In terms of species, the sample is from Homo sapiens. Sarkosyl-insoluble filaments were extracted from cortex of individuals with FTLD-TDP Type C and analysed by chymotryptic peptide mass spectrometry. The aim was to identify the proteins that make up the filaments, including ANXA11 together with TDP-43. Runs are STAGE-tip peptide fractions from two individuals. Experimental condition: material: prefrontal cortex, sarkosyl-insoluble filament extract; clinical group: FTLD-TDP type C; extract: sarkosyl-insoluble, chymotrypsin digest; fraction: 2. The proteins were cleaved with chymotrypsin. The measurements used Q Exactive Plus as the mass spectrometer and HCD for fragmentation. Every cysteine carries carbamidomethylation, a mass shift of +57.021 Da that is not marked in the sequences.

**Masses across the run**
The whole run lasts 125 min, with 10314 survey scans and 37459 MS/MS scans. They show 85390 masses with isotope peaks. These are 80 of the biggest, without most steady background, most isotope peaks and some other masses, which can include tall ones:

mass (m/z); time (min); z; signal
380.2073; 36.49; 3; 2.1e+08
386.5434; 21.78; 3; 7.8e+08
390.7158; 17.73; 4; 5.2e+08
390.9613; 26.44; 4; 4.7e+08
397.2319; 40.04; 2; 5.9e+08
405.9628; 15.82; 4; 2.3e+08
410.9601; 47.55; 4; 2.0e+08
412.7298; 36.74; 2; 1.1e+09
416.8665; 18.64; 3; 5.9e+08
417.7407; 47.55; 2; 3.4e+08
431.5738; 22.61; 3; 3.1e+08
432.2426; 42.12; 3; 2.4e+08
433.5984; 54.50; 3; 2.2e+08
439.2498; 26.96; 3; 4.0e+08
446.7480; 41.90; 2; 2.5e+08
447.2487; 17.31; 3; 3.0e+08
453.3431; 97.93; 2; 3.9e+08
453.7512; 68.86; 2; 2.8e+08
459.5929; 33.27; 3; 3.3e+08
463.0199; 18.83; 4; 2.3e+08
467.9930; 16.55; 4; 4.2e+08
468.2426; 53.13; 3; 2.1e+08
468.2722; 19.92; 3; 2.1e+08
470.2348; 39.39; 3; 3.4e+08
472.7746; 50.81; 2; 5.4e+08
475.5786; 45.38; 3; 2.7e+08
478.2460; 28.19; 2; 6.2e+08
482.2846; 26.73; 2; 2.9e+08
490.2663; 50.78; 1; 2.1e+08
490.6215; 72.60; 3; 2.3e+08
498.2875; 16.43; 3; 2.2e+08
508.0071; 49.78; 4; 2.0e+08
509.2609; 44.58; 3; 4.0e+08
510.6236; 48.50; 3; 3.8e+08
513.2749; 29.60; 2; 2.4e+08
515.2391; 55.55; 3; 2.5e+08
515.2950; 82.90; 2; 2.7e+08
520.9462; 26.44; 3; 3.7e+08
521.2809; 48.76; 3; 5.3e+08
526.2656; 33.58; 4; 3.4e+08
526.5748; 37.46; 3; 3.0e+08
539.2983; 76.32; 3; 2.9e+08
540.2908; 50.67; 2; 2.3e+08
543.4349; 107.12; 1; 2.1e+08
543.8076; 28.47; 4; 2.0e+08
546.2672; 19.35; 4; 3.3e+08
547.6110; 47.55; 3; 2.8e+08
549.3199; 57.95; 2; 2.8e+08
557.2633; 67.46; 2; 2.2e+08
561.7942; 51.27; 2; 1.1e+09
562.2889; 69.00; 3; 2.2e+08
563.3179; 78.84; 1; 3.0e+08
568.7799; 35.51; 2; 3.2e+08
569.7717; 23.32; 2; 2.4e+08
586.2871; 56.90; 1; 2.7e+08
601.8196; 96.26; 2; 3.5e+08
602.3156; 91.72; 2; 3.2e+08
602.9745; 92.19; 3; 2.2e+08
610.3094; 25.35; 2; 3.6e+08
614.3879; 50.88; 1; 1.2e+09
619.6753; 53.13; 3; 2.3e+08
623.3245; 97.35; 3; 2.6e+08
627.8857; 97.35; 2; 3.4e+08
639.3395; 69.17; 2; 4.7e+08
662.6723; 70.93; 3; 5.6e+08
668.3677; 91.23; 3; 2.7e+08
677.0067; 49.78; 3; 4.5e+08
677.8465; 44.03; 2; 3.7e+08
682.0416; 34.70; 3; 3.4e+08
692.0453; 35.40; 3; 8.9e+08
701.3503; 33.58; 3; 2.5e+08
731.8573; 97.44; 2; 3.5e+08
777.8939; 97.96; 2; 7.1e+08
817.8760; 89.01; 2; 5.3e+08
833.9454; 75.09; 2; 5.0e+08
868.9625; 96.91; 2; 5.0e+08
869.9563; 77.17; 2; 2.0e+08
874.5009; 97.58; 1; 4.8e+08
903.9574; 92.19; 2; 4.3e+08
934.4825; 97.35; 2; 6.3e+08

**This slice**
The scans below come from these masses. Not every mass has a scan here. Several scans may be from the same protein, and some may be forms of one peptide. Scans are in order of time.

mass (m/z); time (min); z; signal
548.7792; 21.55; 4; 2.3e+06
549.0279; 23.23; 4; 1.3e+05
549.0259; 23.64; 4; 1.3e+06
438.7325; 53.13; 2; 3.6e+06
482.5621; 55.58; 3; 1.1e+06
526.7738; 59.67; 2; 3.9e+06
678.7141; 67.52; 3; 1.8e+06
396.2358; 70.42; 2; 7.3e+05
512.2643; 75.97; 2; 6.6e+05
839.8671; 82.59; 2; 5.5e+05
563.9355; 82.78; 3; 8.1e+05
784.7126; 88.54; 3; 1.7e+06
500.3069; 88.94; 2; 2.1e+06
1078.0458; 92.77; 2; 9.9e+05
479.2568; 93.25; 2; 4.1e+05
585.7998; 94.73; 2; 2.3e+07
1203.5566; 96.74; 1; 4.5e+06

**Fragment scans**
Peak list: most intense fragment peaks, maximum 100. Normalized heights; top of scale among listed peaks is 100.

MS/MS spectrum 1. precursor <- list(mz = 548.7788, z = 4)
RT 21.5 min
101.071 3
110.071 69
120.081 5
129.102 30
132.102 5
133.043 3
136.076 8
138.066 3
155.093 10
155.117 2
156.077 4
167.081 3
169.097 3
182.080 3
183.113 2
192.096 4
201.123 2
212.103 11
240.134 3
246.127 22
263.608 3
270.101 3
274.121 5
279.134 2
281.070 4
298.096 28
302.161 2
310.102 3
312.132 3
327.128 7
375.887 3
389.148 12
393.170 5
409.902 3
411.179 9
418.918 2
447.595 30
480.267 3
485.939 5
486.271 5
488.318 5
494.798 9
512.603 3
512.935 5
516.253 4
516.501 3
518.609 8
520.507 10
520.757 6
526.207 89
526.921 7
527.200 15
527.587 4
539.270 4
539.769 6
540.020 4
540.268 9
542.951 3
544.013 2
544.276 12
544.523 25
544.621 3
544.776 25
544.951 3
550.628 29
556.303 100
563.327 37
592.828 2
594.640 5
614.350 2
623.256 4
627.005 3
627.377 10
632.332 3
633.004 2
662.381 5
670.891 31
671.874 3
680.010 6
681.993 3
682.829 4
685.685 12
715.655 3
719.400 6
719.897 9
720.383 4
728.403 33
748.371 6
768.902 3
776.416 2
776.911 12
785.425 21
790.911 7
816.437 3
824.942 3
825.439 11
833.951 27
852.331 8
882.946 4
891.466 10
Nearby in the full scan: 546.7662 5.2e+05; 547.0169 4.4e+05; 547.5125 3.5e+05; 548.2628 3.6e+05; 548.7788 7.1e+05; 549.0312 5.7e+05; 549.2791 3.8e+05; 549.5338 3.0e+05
Matched peaks:
m/z 110.071: immonium H
m/z 132.102: y1
m/z 133.043: immonium C(cam)
m/z 183.113: internal-SI-H2O
m/z 201.123: internal-SI
m/z 212.103: internal-PN
m/z 246.127: internal-CI-CO
m/z 263.608: b4^2
m/z 270.101: a2
m/z 274.121: internal-CI
m/z 298.096: b2
m/z 312.132: b5^2
m/z 327.128: internal-DPN
m/z 375.887: y9^3
m/z 389.148: internal-CID
m/z 393.170: b3-H2O
m/z 411.179: b3
m/z 447.595: y11^3
m/z 485.939: y12^3
m/z 486.271: y12^3+i
m/z 488.318: y4
m/z 494.798: y8^2
m/z 526.207: b4
m/z 544.276: parent-H2O^4
m/z 544.523: parent-NH3^4
m/z 544.776: parent-NH3^4+i
m/z 556.303: y14^3
m/z 563.327: y9^2
m/z 594.640: y15^3
m/z 623.256: b5
m/z 627.377: y10^2
m/z 662.381: y11-NH3^2
m/z 670.891: y11^2
m/z 685.685: y17^3
m/z 719.400: y12-H2O^2
m/z 719.897: y12-NH3^2
m/z 728.403: y12^2
m/z 776.416: y13-H2O^2
m/z 776.911: y13-NH3^2
m/z 785.425: y13^2
m/z 824.942: y14-H2O^2
m/z 825.439: y14-NH3^2
m/z 833.951: y14^2
m/z 852.331: b7
m/z 882.946: y15-NH3^2
m/z 891.466: y15^2
Best candidate: HCIDPNDSKHKRTDRSIL (0.99)

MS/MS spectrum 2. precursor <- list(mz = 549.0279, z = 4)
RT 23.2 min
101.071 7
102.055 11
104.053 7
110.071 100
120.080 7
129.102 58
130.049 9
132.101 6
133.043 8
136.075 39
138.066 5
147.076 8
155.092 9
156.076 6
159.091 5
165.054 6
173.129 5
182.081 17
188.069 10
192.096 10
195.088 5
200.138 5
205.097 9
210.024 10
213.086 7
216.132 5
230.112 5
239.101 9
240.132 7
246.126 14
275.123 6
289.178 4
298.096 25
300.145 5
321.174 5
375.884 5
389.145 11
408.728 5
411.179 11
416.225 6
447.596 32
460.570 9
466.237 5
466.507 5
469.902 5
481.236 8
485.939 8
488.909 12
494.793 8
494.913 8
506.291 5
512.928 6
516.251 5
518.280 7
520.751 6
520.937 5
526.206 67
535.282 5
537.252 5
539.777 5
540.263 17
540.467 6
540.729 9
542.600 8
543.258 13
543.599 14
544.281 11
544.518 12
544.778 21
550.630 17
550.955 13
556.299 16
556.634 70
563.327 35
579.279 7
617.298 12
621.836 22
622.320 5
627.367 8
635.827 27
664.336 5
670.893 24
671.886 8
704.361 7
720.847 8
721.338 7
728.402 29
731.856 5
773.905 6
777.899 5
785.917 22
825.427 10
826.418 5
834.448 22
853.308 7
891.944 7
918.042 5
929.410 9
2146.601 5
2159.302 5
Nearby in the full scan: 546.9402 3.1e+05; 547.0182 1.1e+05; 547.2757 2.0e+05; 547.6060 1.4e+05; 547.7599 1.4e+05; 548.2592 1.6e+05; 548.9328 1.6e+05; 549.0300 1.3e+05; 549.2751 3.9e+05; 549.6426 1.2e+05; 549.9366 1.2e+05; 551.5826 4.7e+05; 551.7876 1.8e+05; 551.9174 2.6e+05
Compared with scan 1, this peptide measures about 1.00 Da heavier. Recurring here: scan 1's y8^2, y9^2, y9^3, y10^2, y11^2, y11^3, y12^2 and y12^3. Moved by the same mass, divided by the ion's charge: scan 1's b7 to 853.308, y13^2 to 785.917, y14^2 to 834.448, y14^3 to 556.634, y15^2 to 891.944.
Matched peaks:
m/z 110.071: immonium H
m/z 132.101: y1
m/z 133.043: immonium C(cam)
m/z 213.086: internal-DP
m/z 216.132: internal-SK
m/z 298.096: b2
m/z 375.884: y9^3
m/z 389.145: internal-CID
m/z 411.179: b3
m/z 447.596: y11^3
m/z 485.939: y12^3
m/z 494.793: y8^2
m/z 526.206: b4
m/z 544.518: parent-H2O^4
m/z 544.778: parent-NH3^4
m/z 556.634: y14^3
m/z 563.327: y9^2
m/z 627.367: y10^2
m/z 670.893: y11^2
m/z 728.402: y12^2
m/z 785.917: y13^2
m/z 825.427: y14-H2O^2
m/z 834.448: y14^2
m/z 853.308: b7
m/z 891.944: y15^2
Best candidate: HCIDPN(deam)DSKHKRTDRSIL (0.98)

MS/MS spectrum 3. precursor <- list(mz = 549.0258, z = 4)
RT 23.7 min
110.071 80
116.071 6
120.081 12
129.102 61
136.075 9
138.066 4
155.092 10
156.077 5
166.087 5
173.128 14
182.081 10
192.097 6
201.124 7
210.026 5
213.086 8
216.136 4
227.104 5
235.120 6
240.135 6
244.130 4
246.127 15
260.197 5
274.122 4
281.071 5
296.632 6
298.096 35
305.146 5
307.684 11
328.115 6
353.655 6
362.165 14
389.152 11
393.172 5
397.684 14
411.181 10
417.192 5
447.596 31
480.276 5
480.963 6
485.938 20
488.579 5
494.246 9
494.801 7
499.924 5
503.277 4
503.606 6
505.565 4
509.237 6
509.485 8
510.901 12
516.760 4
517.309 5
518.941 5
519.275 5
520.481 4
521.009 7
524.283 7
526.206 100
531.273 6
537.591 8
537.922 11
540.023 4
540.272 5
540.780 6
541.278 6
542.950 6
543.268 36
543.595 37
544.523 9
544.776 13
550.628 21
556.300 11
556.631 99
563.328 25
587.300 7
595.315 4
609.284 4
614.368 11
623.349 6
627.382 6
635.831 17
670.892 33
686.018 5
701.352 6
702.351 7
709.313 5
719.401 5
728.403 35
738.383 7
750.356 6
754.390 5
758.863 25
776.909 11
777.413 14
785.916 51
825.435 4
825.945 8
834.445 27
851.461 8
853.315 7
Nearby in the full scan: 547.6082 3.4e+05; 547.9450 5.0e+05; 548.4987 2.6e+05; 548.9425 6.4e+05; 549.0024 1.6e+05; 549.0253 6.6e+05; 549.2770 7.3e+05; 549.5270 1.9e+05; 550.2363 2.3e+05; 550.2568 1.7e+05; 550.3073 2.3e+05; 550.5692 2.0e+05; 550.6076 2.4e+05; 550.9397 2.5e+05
The same precursor as scan 2. Recurring here: scan 2's y9^2, y11^2, y11^3, y12^2, y12^3, y13^2, y14^2 and y14^3.
Matched peaks:
m/z 110.071: immonium H
m/z 173.128: internal-SI-CO
m/z 201.124: internal-SI
m/z 213.086: internal-DP
m/z 216.136: internal-SK
m/z 246.127: internal-CI-CO
m/z 274.122: internal-CI
m/z 298.096: b2
m/z 328.115: internal-DPN(deam)
m/z 393.172: b3-H2O
m/z 411.181: b3
m/z 447.596: y11^3
m/z 485.938: y12^3
m/z 494.801: y8^2
m/z 524.283: y13^3
m/z 526.206: b4
m/z 544.523: parent-H2O^4
m/z 544.776: parent-H2O^4+i
m/z 556.631: y14^3
m/z 563.328: y9^2
m/z 670.892: y11^2
m/z 686.018: y17^3
m/z 719.401: y12-H2O^2
m/z 728.403: y12^2
m/z 776.909: y13-H2O^2
m/z 777.413: y13-H2O^2+i
m/z 785.916: y13^2
m/z 825.435: y14-H2O^2
m/z 834.445: y14^2
m/z 853.315: b7
Best candidate: HCIDPN(deam)DSKHKRTDRSIL (0.98)

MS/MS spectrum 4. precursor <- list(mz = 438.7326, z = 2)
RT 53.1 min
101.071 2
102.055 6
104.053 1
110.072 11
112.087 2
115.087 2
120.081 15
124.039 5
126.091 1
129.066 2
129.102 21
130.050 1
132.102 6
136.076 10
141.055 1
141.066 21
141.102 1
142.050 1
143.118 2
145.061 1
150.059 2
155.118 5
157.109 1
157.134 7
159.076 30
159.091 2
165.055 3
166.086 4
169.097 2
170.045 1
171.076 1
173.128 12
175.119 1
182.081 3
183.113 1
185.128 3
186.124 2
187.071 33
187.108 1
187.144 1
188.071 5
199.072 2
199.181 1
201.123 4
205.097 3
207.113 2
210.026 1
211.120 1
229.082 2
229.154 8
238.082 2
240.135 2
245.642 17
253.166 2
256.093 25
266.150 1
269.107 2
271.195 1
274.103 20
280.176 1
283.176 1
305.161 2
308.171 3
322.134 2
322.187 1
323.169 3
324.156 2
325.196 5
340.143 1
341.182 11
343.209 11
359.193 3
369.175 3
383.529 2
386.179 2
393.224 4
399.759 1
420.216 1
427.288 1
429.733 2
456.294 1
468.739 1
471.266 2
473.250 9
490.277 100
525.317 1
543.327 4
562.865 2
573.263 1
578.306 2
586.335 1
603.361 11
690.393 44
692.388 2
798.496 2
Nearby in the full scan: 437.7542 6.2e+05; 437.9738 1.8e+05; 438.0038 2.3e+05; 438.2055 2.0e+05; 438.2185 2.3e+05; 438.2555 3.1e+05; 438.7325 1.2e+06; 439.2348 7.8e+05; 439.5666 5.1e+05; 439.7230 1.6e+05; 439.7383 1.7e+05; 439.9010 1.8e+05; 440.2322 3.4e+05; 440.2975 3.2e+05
Matched peaks:
m/z 102.055: immonium E
m/z 112.087: immonium R-NH3
m/z 120.081: immonium F
m/z 141.102: internal-PA-CO
m/z 159.076: a2
m/z 166.086: y1
m/z 169.097: internal-PA
m/z 173.128: internal-SL-CO
m/z 183.113: internal-SL-H2O
m/z 187.071: b2
m/z 201.123: internal-SL
m/z 245.642: y4^2
m/z 256.093: b3-H2O
m/z 274.103: b3
m/z 305.161: y2-NH3
m/z 322.187: y2
m/z 325.196: internal-PAR
m/z 369.175: b4-H2O
m/z 393.224: y3
m/z 473.250: y4-NH3
m/z 490.277: y4
m/z 586.335: y5-NH3
m/z 603.361: y5
m/z 690.393: y6
Best candidate: GESLPARF (0.99)

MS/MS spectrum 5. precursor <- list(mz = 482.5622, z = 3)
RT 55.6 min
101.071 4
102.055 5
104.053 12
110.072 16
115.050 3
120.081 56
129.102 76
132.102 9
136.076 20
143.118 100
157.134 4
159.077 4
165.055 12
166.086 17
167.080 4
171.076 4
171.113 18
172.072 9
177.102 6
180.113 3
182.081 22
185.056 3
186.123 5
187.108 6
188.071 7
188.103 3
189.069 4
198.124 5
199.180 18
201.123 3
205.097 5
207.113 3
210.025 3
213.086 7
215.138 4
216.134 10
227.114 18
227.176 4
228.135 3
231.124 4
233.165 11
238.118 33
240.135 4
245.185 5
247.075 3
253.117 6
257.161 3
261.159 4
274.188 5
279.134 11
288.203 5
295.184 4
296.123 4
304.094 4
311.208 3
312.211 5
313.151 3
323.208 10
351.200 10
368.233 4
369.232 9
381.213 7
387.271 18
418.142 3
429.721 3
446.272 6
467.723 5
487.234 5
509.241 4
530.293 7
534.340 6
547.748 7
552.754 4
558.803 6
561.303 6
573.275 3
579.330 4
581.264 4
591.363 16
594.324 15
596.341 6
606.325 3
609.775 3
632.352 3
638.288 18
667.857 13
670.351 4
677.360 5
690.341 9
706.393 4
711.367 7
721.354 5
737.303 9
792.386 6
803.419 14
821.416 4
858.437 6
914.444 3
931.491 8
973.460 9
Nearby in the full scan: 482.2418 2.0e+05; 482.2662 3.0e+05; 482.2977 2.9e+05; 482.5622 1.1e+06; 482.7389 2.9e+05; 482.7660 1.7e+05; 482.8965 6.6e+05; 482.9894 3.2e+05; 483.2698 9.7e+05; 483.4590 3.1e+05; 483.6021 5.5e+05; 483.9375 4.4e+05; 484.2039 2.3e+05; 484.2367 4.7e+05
Matched peaks:
m/z 104.053: immonium M
m/z 120.081: immonium F
m/z 136.076: immonium Y
m/z 143.118: a2
m/z 171.113: b2
m/z 172.072: internal-GGG
m/z 182.081: y1
m/z 228.135: b3
m/z 253.117: y2
m/z 304.094: internal-GMD
m/z 381.213: y3
m/z 429.721: y7^2
m/z 487.234: y8^2
m/z 552.754: y9^2
m/z 581.264: y10^2
m/z 596.341: y5
m/z 609.775: y11^2
m/z 638.288: y12^2
m/z 711.367: y6
m/z 858.437: y7
m/z 973.460: y8
Best candidate: GLGGGMDFDSKKAY (0.99)

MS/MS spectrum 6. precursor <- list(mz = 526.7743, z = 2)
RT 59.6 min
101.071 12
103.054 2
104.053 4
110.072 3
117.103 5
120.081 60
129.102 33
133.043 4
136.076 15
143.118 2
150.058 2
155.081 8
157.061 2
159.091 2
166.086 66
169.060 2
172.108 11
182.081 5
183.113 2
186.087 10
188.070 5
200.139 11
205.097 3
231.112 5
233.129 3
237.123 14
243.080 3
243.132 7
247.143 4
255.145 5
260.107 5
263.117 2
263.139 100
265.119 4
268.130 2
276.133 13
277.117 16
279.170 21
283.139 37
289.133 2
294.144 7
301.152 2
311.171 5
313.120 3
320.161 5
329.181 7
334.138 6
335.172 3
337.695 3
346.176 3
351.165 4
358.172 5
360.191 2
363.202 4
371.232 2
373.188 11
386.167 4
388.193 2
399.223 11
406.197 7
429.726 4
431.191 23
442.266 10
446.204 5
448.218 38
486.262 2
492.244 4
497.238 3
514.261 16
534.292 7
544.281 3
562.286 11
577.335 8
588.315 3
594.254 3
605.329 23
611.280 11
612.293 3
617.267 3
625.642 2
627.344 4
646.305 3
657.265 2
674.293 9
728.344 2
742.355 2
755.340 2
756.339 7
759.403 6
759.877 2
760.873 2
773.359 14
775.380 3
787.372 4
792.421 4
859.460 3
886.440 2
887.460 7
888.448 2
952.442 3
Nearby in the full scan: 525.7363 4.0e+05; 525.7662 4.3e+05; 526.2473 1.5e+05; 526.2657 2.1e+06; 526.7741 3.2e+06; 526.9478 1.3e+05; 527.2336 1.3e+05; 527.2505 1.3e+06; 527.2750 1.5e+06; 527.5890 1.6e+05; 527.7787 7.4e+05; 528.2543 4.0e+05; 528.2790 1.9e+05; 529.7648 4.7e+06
Matched peaks:
m/z 101.071: immonium Q
m/z 120.081: immonium F
m/z 136.076: immonium Y
m/z 166.086: y1
m/z 183.113: b2-NH3
m/z 200.139: b2
m/z 276.133: y2-H2O
m/z 277.117: y2-NH3
m/z 283.139: internal-PGQ
m/z 294.144: y2
m/z 311.171: b3-H2O
m/z 329.181: b3
m/z 334.138: y3-NH3
m/z 351.165: y3
m/z 406.197: internal-ELY
m/z 431.191: y4-NH3
m/z 442.266: b4
m/z 446.204: internal-YPGQ
m/z 448.218: y4
m/z 534.292: internal-KELY
m/z 577.335: a5
m/z 594.254: y5-NH3
m/z 605.329: b5
m/z 611.280: y5
m/z 759.403: b7
m/z 859.460: a8
m/z 887.460: b8
Best candidate: AKELYPGQF (0.98)

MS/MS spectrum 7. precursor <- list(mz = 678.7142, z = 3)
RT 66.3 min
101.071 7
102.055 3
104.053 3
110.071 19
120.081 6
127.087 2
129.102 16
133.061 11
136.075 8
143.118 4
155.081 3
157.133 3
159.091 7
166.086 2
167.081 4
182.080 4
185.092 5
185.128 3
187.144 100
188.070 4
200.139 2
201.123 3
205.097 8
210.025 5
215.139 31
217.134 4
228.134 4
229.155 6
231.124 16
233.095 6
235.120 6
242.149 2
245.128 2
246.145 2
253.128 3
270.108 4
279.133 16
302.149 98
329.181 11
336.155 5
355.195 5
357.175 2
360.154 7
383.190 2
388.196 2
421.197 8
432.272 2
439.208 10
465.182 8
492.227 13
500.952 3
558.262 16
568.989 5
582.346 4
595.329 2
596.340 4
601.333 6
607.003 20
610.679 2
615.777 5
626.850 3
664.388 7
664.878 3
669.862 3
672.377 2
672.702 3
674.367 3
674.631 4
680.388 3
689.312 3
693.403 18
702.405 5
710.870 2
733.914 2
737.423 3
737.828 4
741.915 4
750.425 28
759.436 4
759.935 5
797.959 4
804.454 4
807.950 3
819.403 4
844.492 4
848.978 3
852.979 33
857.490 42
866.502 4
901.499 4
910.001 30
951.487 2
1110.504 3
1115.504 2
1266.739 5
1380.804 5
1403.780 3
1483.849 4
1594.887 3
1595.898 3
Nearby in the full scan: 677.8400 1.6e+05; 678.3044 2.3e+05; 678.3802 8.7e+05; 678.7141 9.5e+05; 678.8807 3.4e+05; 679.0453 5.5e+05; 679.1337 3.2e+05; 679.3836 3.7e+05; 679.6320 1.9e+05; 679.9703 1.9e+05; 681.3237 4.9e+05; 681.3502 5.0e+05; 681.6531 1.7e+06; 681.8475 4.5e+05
Matched peaks: -
Best candidate: unknown

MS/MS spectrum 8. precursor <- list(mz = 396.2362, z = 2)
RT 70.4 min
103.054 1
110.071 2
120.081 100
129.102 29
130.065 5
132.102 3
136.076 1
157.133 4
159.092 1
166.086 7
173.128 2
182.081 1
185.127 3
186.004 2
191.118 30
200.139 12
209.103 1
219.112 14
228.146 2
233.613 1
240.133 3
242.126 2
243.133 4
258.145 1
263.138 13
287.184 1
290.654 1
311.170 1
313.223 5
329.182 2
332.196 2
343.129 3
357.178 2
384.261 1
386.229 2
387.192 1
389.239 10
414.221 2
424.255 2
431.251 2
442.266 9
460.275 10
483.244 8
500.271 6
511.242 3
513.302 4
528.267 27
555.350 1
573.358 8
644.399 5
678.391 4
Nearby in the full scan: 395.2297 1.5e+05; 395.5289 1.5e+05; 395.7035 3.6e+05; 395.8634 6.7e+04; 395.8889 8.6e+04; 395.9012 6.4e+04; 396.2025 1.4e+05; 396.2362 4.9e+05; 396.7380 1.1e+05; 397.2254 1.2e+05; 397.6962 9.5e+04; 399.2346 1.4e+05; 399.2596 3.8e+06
Matched peaks:
m/z 120.081: immonium F
m/z 132.102: y1
m/z 157.133: internal-AL-CO
m/z 185.127: internal-AL
m/z 191.118: a2
m/z 200.139: internal-AK
m/z 219.112: b2
m/z 240.133: internal-KE-H2O
m/z 243.133: y2-H2O
m/z 258.145: internal-KE
m/z 287.184: y5^2
m/z 311.170: internal-AKE-H2O
m/z 313.223: internal-LAK
m/z 329.182: internal-AKE
m/z 332.196: b3
m/z 384.261: internal-ALAK
m/z 389.239: y3
m/z 442.266: y4-H2O
m/z 460.275: y4
m/z 555.350: y5-H2O
m/z 573.358: y5
m/z 644.399: y6
Best candidate: FALAKEL (0.98)

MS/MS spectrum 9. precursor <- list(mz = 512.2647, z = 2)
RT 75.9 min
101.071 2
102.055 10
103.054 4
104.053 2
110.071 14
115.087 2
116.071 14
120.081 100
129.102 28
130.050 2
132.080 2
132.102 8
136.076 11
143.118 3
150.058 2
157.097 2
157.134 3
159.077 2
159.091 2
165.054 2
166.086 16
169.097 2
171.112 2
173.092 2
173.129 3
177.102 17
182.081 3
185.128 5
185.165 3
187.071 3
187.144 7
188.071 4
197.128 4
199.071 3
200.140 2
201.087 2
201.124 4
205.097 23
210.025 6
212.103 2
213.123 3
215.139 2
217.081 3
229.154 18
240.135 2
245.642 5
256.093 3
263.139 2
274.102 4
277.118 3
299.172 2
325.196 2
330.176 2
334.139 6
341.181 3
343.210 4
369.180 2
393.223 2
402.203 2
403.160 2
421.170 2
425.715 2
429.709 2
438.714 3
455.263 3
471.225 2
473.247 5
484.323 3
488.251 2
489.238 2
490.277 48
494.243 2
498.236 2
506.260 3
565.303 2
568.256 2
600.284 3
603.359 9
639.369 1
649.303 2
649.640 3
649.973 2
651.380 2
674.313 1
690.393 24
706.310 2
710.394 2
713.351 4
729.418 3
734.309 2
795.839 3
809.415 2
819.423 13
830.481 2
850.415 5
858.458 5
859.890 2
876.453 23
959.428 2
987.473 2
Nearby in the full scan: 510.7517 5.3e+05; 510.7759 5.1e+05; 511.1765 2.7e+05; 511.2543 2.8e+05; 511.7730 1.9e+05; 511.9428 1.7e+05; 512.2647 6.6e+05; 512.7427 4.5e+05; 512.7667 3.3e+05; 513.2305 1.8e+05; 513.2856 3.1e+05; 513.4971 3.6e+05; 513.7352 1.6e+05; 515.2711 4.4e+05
Relative to scan 4, the neutral mass is about 147.06 Da heavier. Recurring here: that scan's y1, y3, y4, y4^2, y5 and y6. Moved by the same mass: scan 4's b2 to 334.139 (b3 here), b3 to 421.170 (b4 here).
Matched peaks:
m/z 102.055: immonium E
m/z 120.081: immonium F
m/z 159.077: internal-GE-CO
m/z 166.086: y1
m/z 169.097: internal-PA
m/z 173.129: internal-SL-CO
m/z 177.102: a2
m/z 187.071: internal-GE
m/z 199.071: internal-ES-H2O
m/z 201.124: internal-SL
m/z 205.097: b2
m/z 217.081: internal-ES
m/z 245.642: y4^2
m/z 256.093: internal-GES-H2O
m/z 274.102: internal-GES
m/z 325.196: internal-PAR
m/z 334.139: b3
m/z 393.223: y3
m/z 403.160: b4-H2O
m/z 421.170: b4
m/z 473.247: y4-NH3
m/z 490.277: y4
m/z 603.359: y5
m/z 690.393: y6
m/z 876.453: y8
Best candidate: FGESLPARF (0.99)

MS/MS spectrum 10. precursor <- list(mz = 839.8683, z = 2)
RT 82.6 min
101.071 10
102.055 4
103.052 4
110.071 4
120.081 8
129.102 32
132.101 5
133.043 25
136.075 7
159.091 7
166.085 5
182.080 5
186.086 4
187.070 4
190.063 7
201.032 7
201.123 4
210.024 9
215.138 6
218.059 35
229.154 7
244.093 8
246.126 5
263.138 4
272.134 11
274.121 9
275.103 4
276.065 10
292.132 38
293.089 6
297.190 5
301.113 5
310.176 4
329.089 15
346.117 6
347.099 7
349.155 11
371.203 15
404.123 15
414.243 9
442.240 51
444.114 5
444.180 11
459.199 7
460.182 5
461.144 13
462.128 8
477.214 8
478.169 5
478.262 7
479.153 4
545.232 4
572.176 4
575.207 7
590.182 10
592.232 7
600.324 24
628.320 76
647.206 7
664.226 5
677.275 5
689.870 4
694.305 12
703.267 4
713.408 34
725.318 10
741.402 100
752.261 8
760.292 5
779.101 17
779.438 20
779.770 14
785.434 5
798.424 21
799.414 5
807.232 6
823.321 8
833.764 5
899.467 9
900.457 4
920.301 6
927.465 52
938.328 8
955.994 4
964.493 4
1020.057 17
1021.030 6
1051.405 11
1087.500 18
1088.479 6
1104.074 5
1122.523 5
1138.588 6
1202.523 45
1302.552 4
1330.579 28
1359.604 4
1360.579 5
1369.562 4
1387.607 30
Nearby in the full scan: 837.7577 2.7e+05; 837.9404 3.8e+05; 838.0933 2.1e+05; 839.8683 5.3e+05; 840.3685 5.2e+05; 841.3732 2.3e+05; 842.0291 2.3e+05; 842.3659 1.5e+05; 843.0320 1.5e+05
Matched peaks:
m/z 101.071: immonium Q
m/z 102.055: immonium E
m/z 132.101: y1
m/z 133.043: immonium C(cam)
m/z 159.091: immonium W
m/z 186.086: internal-QG
m/z 187.070: internal-GE
m/z 190.063: internal-GC-CO
m/z 218.059: internal-GC
m/z 244.093: internal-DQ
m/z 272.134: b2
m/z 274.121: y2-H2O
m/z 276.065: internal-CD
m/z 292.132: y2
m/z 301.113: internal-DQG
m/z 329.089: internal-GEC-H2O
m/z 346.117: internal-QGC
m/z 347.099: internal-GEC
m/z 349.155: y3
m/z 371.203: b3
m/z 404.123: internal-CDQ
m/z 414.243: a4
m/z 442.240: b4
m/z 459.199: y4-H2O
m/z 460.182: y4-NH3
m/z 461.144: internal-CDQG
m/z 462.128: internal-GECD
m/z 477.214: y4
m/z 575.207: y5-NH3
m/z 592.232: y5
m/z 600.324: a5
m/z 628.320: b5
m/z 694.305: b12^2
m/z 713.408: a6
m/z 741.402: b6
m/z 752.261: y6
m/z 798.424: b7
m/z 899.467: a8
m/z 927.465: b8
m/z 938.328: y8
m/z 1051.405: y9
m/z 1087.500: b9
m/z 1202.523: b10
m/z 1330.579: b11
m/z 1359.604: a12
m/z 1387.607: b12
Best candidate: RDVAWLGECDQGCL (0.99)

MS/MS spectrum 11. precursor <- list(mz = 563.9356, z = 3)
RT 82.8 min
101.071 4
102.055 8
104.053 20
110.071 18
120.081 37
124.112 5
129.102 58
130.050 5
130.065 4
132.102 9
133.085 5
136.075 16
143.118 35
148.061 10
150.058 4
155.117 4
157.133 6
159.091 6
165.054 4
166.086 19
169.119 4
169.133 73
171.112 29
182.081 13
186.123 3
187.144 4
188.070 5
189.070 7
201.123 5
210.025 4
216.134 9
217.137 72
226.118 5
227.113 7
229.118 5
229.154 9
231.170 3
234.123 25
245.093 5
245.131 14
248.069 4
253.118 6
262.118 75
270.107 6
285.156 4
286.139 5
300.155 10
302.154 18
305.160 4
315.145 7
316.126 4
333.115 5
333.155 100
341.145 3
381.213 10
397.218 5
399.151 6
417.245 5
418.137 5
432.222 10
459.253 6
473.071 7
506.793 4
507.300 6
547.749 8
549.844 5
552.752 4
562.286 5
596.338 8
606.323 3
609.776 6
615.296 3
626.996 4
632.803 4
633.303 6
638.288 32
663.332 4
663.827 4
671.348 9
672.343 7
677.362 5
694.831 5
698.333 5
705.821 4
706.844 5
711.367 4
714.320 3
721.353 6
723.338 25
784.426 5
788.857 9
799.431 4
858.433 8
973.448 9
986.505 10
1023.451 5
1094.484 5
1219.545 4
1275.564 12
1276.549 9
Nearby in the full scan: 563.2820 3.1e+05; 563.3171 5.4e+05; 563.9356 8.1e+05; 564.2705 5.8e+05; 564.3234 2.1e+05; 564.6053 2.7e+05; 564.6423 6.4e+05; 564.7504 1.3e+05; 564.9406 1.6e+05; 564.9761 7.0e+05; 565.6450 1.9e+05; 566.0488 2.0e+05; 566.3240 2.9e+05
Compared with scan 5, this peptide measures about 244.12 Da heavier. Shared peaks include that scan's y3, y5, y6, y7, y8, y9^2, y11^2 and y12^2.
Matched peaks:
m/z 104.053: immonium M
m/z 120.081: immonium F
m/z 136.075: immonium Y
m/z 182.081: y1
m/z 217.137: a2
m/z 245.131: b2
m/z 253.118: y2
m/z 285.156: internal-GLGG
m/z 302.154: b3
m/z 381.213: y3
m/z 459.253: internal-DSKK
m/z 552.752: y9^2
m/z 596.338: y5
m/z 609.776: y11^2
m/z 638.288: y12^2
m/z 694.831: y13^2
m/z 711.367: y6
m/z 723.338: y14^2
m/z 788.857: y15^2
m/z 858.433: y7
m/z 973.448: y8
m/z 1275.564: y12
Best candidate: IMGLGGGMDFDSKKAY (0.99)

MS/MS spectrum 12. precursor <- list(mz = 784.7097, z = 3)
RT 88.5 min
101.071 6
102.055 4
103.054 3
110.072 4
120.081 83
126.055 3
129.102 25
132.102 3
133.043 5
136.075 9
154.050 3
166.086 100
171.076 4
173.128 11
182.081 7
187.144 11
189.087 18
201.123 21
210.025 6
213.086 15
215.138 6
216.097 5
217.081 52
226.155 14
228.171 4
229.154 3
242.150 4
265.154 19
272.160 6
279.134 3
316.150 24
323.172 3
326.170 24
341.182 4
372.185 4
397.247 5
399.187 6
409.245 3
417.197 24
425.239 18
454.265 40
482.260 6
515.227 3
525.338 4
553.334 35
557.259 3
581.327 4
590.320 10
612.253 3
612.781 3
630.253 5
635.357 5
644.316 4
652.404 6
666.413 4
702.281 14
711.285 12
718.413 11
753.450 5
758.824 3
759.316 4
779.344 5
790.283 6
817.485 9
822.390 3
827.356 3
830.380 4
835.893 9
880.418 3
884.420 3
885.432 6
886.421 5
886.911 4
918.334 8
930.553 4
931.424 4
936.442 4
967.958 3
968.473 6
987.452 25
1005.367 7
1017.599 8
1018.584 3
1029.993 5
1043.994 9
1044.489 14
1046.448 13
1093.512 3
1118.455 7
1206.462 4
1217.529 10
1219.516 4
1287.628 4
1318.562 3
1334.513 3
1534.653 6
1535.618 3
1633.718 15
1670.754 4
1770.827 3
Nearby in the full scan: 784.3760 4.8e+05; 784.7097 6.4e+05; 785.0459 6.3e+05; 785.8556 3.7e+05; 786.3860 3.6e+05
Matched peaks:
m/z 101.071: immonium Q
m/z 102.055: immonium E
m/z 120.081: immonium F
m/z 133.043: immonium C(cam)
m/z 166.086: y1
m/z 173.128: internal-VT-CO
m/z 189.087: a2
m/z 201.123: internal-VT
m/z 213.086: internal-PD
m/z 216.097: internal-QS
m/z 217.081: b2
m/z 226.155: internal-PK
m/z 228.171: internal-VK
m/z 265.154: y2
m/z 316.150: b3
m/z 326.170: internal-PDI
m/z 341.182: internal-KPD
m/z 399.187: b4-H2O
m/z 409.245: y7^2
m/z 417.197: b4
m/z 425.239: internal-PDIV
m/z 454.265: internal-KPDI
m/z 515.227: internal-PKCE
m/z 590.320: y5
m/z 630.253: internal-PKCED
m/z 702.281: b12-H2O^2
m/z 711.285: b12^2
m/z 718.413: y6
m/z 758.824: b13-H2O^2
m/z 759.316: b13-NH3^2
m/z 790.283: internal-PKCEDC
m/z 817.485: y7
m/z 930.553: y8
m/z 931.424: b8
m/z 967.958: y16^2
m/z 987.452: b17^2
m/z 1017.599: y9
m/z 1043.994: b18^2
m/z 1044.489: b18^2+i
m/z 1046.448: b9
m/z 1093.512: b19^2
m/z 1206.462: b10
m/z 1334.513: b11
m/z 1534.653: b13
m/z 1633.718: b14
Best candidate: SEVTPKCEDCQSLVKPDIVF as its M+1 isotope (0.90)

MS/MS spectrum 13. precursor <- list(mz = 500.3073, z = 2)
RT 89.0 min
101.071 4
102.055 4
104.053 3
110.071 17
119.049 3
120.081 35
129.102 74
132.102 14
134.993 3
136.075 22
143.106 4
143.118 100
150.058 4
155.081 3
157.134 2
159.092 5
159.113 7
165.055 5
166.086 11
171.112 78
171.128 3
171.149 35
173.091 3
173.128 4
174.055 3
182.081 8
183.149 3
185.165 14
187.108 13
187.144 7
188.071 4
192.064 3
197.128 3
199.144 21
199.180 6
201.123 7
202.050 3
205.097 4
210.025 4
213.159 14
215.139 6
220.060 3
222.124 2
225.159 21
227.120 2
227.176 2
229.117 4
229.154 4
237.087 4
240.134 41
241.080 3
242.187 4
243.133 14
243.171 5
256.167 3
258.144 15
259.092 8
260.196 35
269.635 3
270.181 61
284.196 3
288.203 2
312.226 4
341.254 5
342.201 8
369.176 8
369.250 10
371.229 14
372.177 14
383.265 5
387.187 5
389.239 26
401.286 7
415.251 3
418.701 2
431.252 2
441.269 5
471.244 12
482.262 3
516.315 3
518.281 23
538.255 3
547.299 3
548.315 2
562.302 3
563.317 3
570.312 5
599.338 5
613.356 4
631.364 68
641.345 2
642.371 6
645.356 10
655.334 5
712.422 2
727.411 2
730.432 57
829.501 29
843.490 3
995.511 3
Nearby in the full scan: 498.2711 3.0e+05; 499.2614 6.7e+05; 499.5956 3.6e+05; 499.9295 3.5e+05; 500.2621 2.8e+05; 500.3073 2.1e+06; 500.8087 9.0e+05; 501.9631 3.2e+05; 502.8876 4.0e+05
Matched peaks:
m/z 102.055: immonium E
m/z 132.102: y1
m/z 143.118: a2
m/z 171.112: b2
m/z 171.149: internal-VV-CO
m/z 185.165: internal-LV-CO
m/z 199.144: internal-VV
m/z 213.159: internal-LV
m/z 215.139: internal-LE-CO
m/z 240.134: internal-EK-H2O
m/z 241.080: internal-EE-H2O
m/z 242.187: a3
m/z 243.133: internal-LE
m/z 243.171: y2-NH3
m/z 258.144: internal-EK
m/z 259.092: internal-EE
m/z 260.196: y2
m/z 270.181: b3
m/z 312.226: internal-LVV
m/z 341.254: a4
m/z 342.201: internal-VLE
m/z 369.176: internal-EEK-H2O
m/z 369.250: b4
m/z 371.229: y3-H2O
m/z 372.177: internal-LEE
m/z 387.187: internal-EEK
m/z 389.239: y3
m/z 415.251: y7^2
m/z 441.269: internal-VVLE
m/z 471.244: internal-VLEE
m/z 518.281: y4
m/z 613.356: y5-H2O
m/z 631.364: y5
m/z 712.422: y6-H2O
m/z 730.432: y6
m/z 829.501: y7
Best candidate: GLVVLEEKL (0.99)

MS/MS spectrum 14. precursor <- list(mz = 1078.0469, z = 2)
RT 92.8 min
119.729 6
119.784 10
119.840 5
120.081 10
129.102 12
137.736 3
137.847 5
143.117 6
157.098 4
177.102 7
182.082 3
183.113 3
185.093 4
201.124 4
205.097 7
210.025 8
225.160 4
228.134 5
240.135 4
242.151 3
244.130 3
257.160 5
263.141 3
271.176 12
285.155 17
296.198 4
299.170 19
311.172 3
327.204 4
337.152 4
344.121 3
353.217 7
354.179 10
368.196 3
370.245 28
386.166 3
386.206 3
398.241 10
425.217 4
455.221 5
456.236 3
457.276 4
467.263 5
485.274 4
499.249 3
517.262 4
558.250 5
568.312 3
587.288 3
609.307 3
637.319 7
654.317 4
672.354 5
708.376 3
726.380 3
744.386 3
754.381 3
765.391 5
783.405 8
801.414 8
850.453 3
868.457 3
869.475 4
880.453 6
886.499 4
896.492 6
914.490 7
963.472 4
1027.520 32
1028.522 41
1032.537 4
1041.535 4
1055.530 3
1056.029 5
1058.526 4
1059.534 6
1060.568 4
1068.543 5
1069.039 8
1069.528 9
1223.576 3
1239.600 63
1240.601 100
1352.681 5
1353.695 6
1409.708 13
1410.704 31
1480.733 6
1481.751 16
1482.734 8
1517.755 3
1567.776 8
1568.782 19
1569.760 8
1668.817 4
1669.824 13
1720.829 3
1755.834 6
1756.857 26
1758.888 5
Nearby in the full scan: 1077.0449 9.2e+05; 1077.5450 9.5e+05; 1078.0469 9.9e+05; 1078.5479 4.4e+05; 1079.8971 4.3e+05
Matched peaks:
m/z 120.081: immonium F
m/z 129.102: a2
m/z 157.098: b2
m/z 182.082: y1
m/z 228.134: b3
m/z 242.151: internal-AGI
m/z 257.160: a4
m/z 285.155: b4
m/z 299.170: internal-GAGI
m/z 370.245: a5
m/z 398.241: b5
m/z 457.276: a6
m/z 467.263: b6-H2O
m/z 485.274: b6
m/z 568.312: b7-H2O
m/z 637.319: y6
m/z 726.380: b9-H2O
m/z 744.386: b9
m/z 783.405: b10-H2O
m/z 801.414: b10
m/z 880.453: y8
m/z 886.499: a11
m/z 896.492: b11-H2O
m/z 914.490: b11
m/z 963.472: y19^2
m/z 1027.520: y9
m/z 1028.522: y9+i
m/z 1068.543: parent-NH3^2
m/z 1069.039: parent-NH3^2+i
m/z 1239.600: y11
m/z 1240.601: y11+i
m/z 1352.681: y12
m/z 1353.695: y12+i
m/z 1409.708: y13
m/z 1410.704: y13+i
m/z 1480.733: y14
m/z 1567.776: y15
m/z 1568.782: y15+i
m/z 1668.817: y16
m/z 1669.824: y16+i
m/z 1755.834: y17
Best candidate: VGAGISTSAGIPDFRSPSTGLY as its M+2 isotope (0.99)

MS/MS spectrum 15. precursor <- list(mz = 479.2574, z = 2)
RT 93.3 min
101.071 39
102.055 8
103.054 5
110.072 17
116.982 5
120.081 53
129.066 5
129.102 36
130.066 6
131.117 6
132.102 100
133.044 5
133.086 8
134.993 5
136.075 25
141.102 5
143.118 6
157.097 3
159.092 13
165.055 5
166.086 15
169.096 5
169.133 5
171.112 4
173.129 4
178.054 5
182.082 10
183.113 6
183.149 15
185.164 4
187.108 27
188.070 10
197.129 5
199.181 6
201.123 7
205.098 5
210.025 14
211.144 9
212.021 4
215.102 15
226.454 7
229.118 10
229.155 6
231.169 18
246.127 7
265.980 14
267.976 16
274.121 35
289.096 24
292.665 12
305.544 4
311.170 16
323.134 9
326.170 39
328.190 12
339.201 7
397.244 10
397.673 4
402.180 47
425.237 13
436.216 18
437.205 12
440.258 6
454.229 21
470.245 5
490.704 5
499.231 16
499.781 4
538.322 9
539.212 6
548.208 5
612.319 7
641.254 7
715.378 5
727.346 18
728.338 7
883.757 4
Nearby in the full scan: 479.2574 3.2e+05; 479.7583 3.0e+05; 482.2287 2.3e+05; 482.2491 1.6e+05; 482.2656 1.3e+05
Matched peaks:
m/z 101.071: immonium Q
m/z 132.102: y1
m/z 133.044: immonium C(cam)
m/z 231.169: y2
m/z 246.127: a2
m/z 274.121: b2
m/z 326.170: internal-PLD
m/z 328.190: y3-H2O
m/z 339.201: internal-QPL
m/z 402.180: b3
m/z 425.237: internal-PLDV
m/z 454.229: internal-QPLD
m/z 470.245: parent-H2O^2
m/z 499.231: b4
m/z 538.322: y5-H2O
m/z 612.319: b5
m/z 727.346: b6
Best candidate: LCQPLDVL (0.95)

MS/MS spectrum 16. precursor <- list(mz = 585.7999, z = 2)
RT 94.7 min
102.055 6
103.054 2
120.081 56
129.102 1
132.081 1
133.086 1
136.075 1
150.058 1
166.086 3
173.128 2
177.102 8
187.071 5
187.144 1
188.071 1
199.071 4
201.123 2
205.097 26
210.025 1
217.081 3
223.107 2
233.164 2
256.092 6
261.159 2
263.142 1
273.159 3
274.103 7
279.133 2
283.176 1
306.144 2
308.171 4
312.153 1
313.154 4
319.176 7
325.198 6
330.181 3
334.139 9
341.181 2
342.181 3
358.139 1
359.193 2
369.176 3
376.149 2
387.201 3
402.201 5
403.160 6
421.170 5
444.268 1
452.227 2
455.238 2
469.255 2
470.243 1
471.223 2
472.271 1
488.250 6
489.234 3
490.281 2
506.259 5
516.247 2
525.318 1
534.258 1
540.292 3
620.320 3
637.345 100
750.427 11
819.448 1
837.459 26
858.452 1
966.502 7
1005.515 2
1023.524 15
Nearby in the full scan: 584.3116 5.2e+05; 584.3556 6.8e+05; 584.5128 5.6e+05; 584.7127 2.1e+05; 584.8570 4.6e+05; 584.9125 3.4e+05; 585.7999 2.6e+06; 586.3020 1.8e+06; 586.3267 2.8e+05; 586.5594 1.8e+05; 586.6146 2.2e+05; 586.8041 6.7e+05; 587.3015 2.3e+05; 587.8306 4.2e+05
Relative to scan 9, the neutral mass is about 147.07 Da heavier. Recurring here: that scan's b2, b3, b4 and y1. Moved by the same mass, divided by the ion's charge: that scan's y3 to 540.292 (y4 here), y4 to 637.345 (y5 here), y4^2 to 319.176 (y5^2 here), y5 to 750.427 (y6 here), y6 to 837.459 (y7 here).
Matched peaks:
m/z 102.055: immonium E
m/z 120.081: immonium F
m/z 166.086: y1
m/z 173.128: internal-SL-CO
m/z 177.102: a2
m/z 187.071: internal-GE
m/z 199.071: internal-ES-H2O
m/z 201.123: internal-SL
m/z 205.097: b2
m/z 217.081: internal-ES
m/z 256.092: internal-GES-H2O
m/z 274.103: internal-GES
m/z 306.144: a3
m/z 313.154: y2
m/z 319.176: y5^2
m/z 325.198: internal-PAR
m/z 334.139: b3
m/z 403.160: b4-H2O
m/z 421.170: b4
m/z 452.227: y3-NH3
m/z 469.255: y3
m/z 506.259: a5
m/z 516.247: b5-H2O
m/z 534.258: b5
m/z 540.292: y4
m/z 620.320: y5-NH3
m/z 637.345: y5
m/z 750.427: y6
m/z 819.448: y7-H2O
m/z 837.459: y7
m/z 858.452: b8
m/z 966.502: y8
m/z 1005.515: b9
m/z 1023.524: y9
Best candidate: FGESLPARFF (0.99)

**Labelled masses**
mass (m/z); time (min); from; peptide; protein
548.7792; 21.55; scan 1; HCIDPNDSKHKRTDRSIL; PTGES3
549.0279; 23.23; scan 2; HCIDPN(deam)DSKHKRTDRSIL; PTGES3
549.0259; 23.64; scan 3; HCIDPN(deam)DSKHKRTDRSIL; PTGES3
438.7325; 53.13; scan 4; GESLPARF; SIRT2
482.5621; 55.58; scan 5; GLGGGMDFDSKKAY; SIRT2
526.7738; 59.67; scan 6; AKELYPGQF; SIRT2 (or a close relative)
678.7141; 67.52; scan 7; unlabelled; -
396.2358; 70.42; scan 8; FALAKEL; SIRT2 (or a close relative)
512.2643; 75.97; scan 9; FGESLPARF; SIRT2
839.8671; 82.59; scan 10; RDVAWLGECDQGCL; SIRT2
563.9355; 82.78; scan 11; IMGLGGGMDFDSKKAY; SIRT2
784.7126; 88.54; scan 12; SEVTPKCEDCQSLVKPDIVF as its M+1 isotope; SIRT2
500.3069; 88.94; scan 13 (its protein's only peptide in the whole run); GLVVLEEKL; BICD1 (rests on one peptide)
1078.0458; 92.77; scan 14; VGAGISTSAGIPDFRSPSTGLY as its M+2 isotope; SIRT2
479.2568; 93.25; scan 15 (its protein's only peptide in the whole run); LCQPLDVL; SLC25A10 (rests on one peptide)
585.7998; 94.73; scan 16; FGESLPARFF; SIRT2
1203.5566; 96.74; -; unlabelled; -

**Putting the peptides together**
- Scans 4, 5, 6, 8, 9, 10, 11, 12, 14 and 16: 10 peptides of NAD-dependent protein deacetylase sirtuin-2 (SIRT2, Q8IXJ6). These scans cover residues 83-104, 132-143, 215-244 and 300-329 of its 389 residues. 2 of the peptides could also come from a close relative.